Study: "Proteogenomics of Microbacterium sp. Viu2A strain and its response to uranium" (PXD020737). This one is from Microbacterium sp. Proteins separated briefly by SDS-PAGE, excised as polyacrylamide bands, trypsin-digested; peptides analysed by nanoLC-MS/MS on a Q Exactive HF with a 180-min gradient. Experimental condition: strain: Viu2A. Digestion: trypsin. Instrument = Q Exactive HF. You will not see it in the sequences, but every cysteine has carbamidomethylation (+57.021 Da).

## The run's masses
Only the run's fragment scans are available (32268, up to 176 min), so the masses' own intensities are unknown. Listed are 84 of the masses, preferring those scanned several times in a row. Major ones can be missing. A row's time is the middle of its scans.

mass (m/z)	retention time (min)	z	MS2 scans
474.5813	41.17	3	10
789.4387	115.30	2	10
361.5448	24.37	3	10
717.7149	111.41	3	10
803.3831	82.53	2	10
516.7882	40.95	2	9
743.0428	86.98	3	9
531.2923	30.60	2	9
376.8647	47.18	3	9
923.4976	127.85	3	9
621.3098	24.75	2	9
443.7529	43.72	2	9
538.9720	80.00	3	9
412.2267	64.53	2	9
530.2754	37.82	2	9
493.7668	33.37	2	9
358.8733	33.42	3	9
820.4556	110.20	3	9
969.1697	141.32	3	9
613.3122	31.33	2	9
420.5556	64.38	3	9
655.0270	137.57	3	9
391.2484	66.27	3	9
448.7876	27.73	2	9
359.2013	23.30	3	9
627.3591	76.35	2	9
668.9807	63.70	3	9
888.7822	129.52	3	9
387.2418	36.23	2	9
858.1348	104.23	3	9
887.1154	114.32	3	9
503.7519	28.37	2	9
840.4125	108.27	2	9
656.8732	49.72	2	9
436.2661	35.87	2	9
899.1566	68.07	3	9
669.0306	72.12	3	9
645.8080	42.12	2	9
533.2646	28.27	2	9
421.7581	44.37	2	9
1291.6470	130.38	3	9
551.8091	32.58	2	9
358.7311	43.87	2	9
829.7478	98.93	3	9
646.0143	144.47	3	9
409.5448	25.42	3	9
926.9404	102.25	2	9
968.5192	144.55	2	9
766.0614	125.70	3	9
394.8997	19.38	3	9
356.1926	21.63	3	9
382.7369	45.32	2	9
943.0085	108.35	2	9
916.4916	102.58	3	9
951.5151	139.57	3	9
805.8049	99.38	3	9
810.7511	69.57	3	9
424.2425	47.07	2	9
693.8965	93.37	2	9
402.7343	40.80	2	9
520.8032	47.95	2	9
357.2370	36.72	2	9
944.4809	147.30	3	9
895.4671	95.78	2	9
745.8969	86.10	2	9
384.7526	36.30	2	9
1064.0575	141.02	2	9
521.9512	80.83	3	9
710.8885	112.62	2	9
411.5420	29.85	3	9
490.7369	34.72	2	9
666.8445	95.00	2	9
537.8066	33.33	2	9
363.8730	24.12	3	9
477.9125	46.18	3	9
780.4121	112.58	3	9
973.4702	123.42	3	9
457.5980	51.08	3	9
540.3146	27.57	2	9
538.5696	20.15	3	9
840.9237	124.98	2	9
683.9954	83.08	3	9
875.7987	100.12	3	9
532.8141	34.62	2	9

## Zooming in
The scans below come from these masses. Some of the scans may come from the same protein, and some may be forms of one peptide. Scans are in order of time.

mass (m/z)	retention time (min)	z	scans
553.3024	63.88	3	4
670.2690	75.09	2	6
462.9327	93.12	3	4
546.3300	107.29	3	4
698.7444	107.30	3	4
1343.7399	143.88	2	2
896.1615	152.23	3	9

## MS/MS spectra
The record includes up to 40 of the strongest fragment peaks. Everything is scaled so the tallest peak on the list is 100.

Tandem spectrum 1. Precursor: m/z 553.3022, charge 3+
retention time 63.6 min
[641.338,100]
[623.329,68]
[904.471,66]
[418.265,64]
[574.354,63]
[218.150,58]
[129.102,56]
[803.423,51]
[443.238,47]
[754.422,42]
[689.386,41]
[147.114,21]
Ions assigned:
y1 +K: 147.11
y2 +A: 218.15
y4 +SI: 418.27
y6 +GV: 574.35
y7 +D: 689.39
y8 +N: 803.42
y9 +T: 904.47
b4: 443.24
b6 +PT: 641.34
b7 +I: 754.42
y1-H2O: 129.10
b6-H2O: 623.33
Putative peptide: KWGAPTITNDGVSIAK (confident)
From: Chaperonin GroEL (groL, A0ACD4B3T3, Microbacterium maritypicum)

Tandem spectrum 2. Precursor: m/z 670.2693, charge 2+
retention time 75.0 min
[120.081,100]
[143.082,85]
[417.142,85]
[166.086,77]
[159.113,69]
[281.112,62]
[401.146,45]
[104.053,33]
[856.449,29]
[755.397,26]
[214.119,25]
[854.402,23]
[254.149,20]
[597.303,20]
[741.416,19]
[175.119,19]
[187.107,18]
Ions assigned:
y1 +F: 166.09
y2 +D: 281.11
b2 +AA: 143.08
b3 +A: 214.12
PM[Oxidation]GD internal: 417.14
immonium M: 104.05
immonium F: 120.08
Putative peptide: AAAPM[Oxidation]GDPSGGMDF (leaning) or AAAPMGDPSGGM[Oxidation]DF (doubtful)
Too few site-determining ions to place the modification firmly.
From: Chaperonin GroEL (groL, A0ACD4B3T3, Microbacterium maritypicum)

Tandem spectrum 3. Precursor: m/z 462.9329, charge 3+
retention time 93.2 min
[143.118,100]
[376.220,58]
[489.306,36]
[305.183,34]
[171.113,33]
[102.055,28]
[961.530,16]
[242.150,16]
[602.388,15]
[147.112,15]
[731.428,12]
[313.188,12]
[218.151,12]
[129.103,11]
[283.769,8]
Ions assigned:
y1 +K: 147.11
y2 +A: 218.15
y3 +S: 305.18
y4 +A: 376.22
y5 +L: 489.31
y6 +L: 602.39
y7 +E: 731.43
y9 +TE: 961.53
b2 +AV: 171.11
b3 +A: 242.15
b4 +A: 313.19
y1-H2O: 129.10
a2: 143.12
immonium E: 102.06
Putative peptide: AVAAITEELLASAK (confident)
From: Chaperonin GroEL (groL, A0ACD4B3T3, Microbacterium maritypicum)

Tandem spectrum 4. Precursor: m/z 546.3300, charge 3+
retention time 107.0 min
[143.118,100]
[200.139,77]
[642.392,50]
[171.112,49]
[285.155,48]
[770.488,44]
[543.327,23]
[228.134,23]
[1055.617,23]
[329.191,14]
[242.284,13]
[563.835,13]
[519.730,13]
Ions assigned:
y3 +GPR: 329.19
y5 +TL: 543.33
y6 +V: 642.39
y7 +K: 770.49
y10 +DAV: 1055.62
y11^2+ +A: 563.84
b2 +GL: 171.11
b3 +N: 285.16
a2: 143.12
LN-CO internal: 200.14
LN internal: 228.13
Putative peptide: GLNILADAVKVTLGPR (confident)
From: Chaperonin GroEL (groL, A0ACD4B3T3, Microbacterium maritypicum)

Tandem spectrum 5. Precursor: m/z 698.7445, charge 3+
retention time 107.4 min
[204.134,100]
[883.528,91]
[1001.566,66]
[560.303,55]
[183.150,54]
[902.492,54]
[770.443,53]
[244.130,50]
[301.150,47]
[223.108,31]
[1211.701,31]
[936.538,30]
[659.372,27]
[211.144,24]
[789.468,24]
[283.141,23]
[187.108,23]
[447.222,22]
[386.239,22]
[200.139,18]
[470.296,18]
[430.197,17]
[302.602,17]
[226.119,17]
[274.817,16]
Ions assigned:
y2 +GK: 204.13
y4 +QD: 447.22
y5 +I: 560.30
y6 +V: 659.37
y8 +DK: 902.49
y9 +V: 1001.57
y11 +PI: 1211.70
b2 +VS: 187.11
b3 +N: 301.15
b7: 770.44
b8 +L: 883.53
y4-NH3: 430.20
b3-H2O: 283.14
LP-CO internal: 183.15
LP internal: 211.14
KD internal: 244.13
IKDL internal: 470.30
Putative peptide: VSNIKDLLPIVDKVIQDGK (confident)
From: Chaperonin GroEL (groL, A0ACD4B3T3, Microbacterium maritypicum)

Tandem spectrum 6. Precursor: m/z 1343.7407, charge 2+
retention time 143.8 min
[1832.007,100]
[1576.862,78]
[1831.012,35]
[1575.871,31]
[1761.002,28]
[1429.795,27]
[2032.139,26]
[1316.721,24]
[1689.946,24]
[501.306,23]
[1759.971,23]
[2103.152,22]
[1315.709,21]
Ions assigned:
y4: 501.31
y12: 1315.71
y14 +FL: 1575.87
y16 +AL: 1759.97
y17 +A: 1831.01
y12 isotope: 1316.72
Putative peptide: SALQNAASIAALFLTTEVVVADKPEK (tentative)
From: Chaperonin GroEL (groL, A0ACD4B3T3, Microbacterium maritypicum), if the peptide is right

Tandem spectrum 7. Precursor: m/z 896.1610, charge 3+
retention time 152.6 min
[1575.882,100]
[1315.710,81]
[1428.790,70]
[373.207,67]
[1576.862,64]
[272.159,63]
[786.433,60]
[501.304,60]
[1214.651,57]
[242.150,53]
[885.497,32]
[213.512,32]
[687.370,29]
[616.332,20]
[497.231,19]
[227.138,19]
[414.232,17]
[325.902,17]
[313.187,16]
Ions assigned:
y3 +PEK: 373.21
y4 +K: 501.30
y5 +D: 616.33
y6 +A: 687.37
y7 +V: 786.43
y8 +V: 885.50
y11 +TEV: 1214.65
y12 +T: 1315.71
y13 +L: 1428.79
y14 +F: 1575.88
b3 +SAL: 272.16
y4-H2O^2+: 242.15
b5-NH3: 497.23
ALQ internal: 313.19
VADK internal: 414.23
Putative peptide: SALQNAASIAALFLTTEVVVADKPEK (fairly confident)
From: Chaperonin GroEL (groL, A0ACD4B3T3, Microbacterium maritypicum)

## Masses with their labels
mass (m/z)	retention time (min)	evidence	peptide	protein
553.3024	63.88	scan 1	KWGAPTITNDGVSIAK	groL
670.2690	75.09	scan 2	AAAPM[Oxidation]GDPSGGMDF (site uncertain)	groL
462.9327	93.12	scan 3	AVAAITEELLASAK	groL
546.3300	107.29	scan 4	GLNILADAVKVTLGPR	groL
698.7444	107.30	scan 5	VSNIKDLLPIVDKVIQDGK	groL
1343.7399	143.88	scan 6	SALQNAASIAALFLTTEVVVADKPEK (uncertain)	groL, if the peptide is right
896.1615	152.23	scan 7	SALQNAASIAALFLTTEVVVADKPEK	groL

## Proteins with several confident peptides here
- Scans 1, 2, 3, 4, 5 and 7: 6 peptides of Chaperonin GroEL (groL, A0ACD4B3T3, Microbacterium maritypicum). These scans cover residues 18-33, 42-57, 122-135, 225-243 and 500-539 of its 539 residues. Scan 6 may belong here too.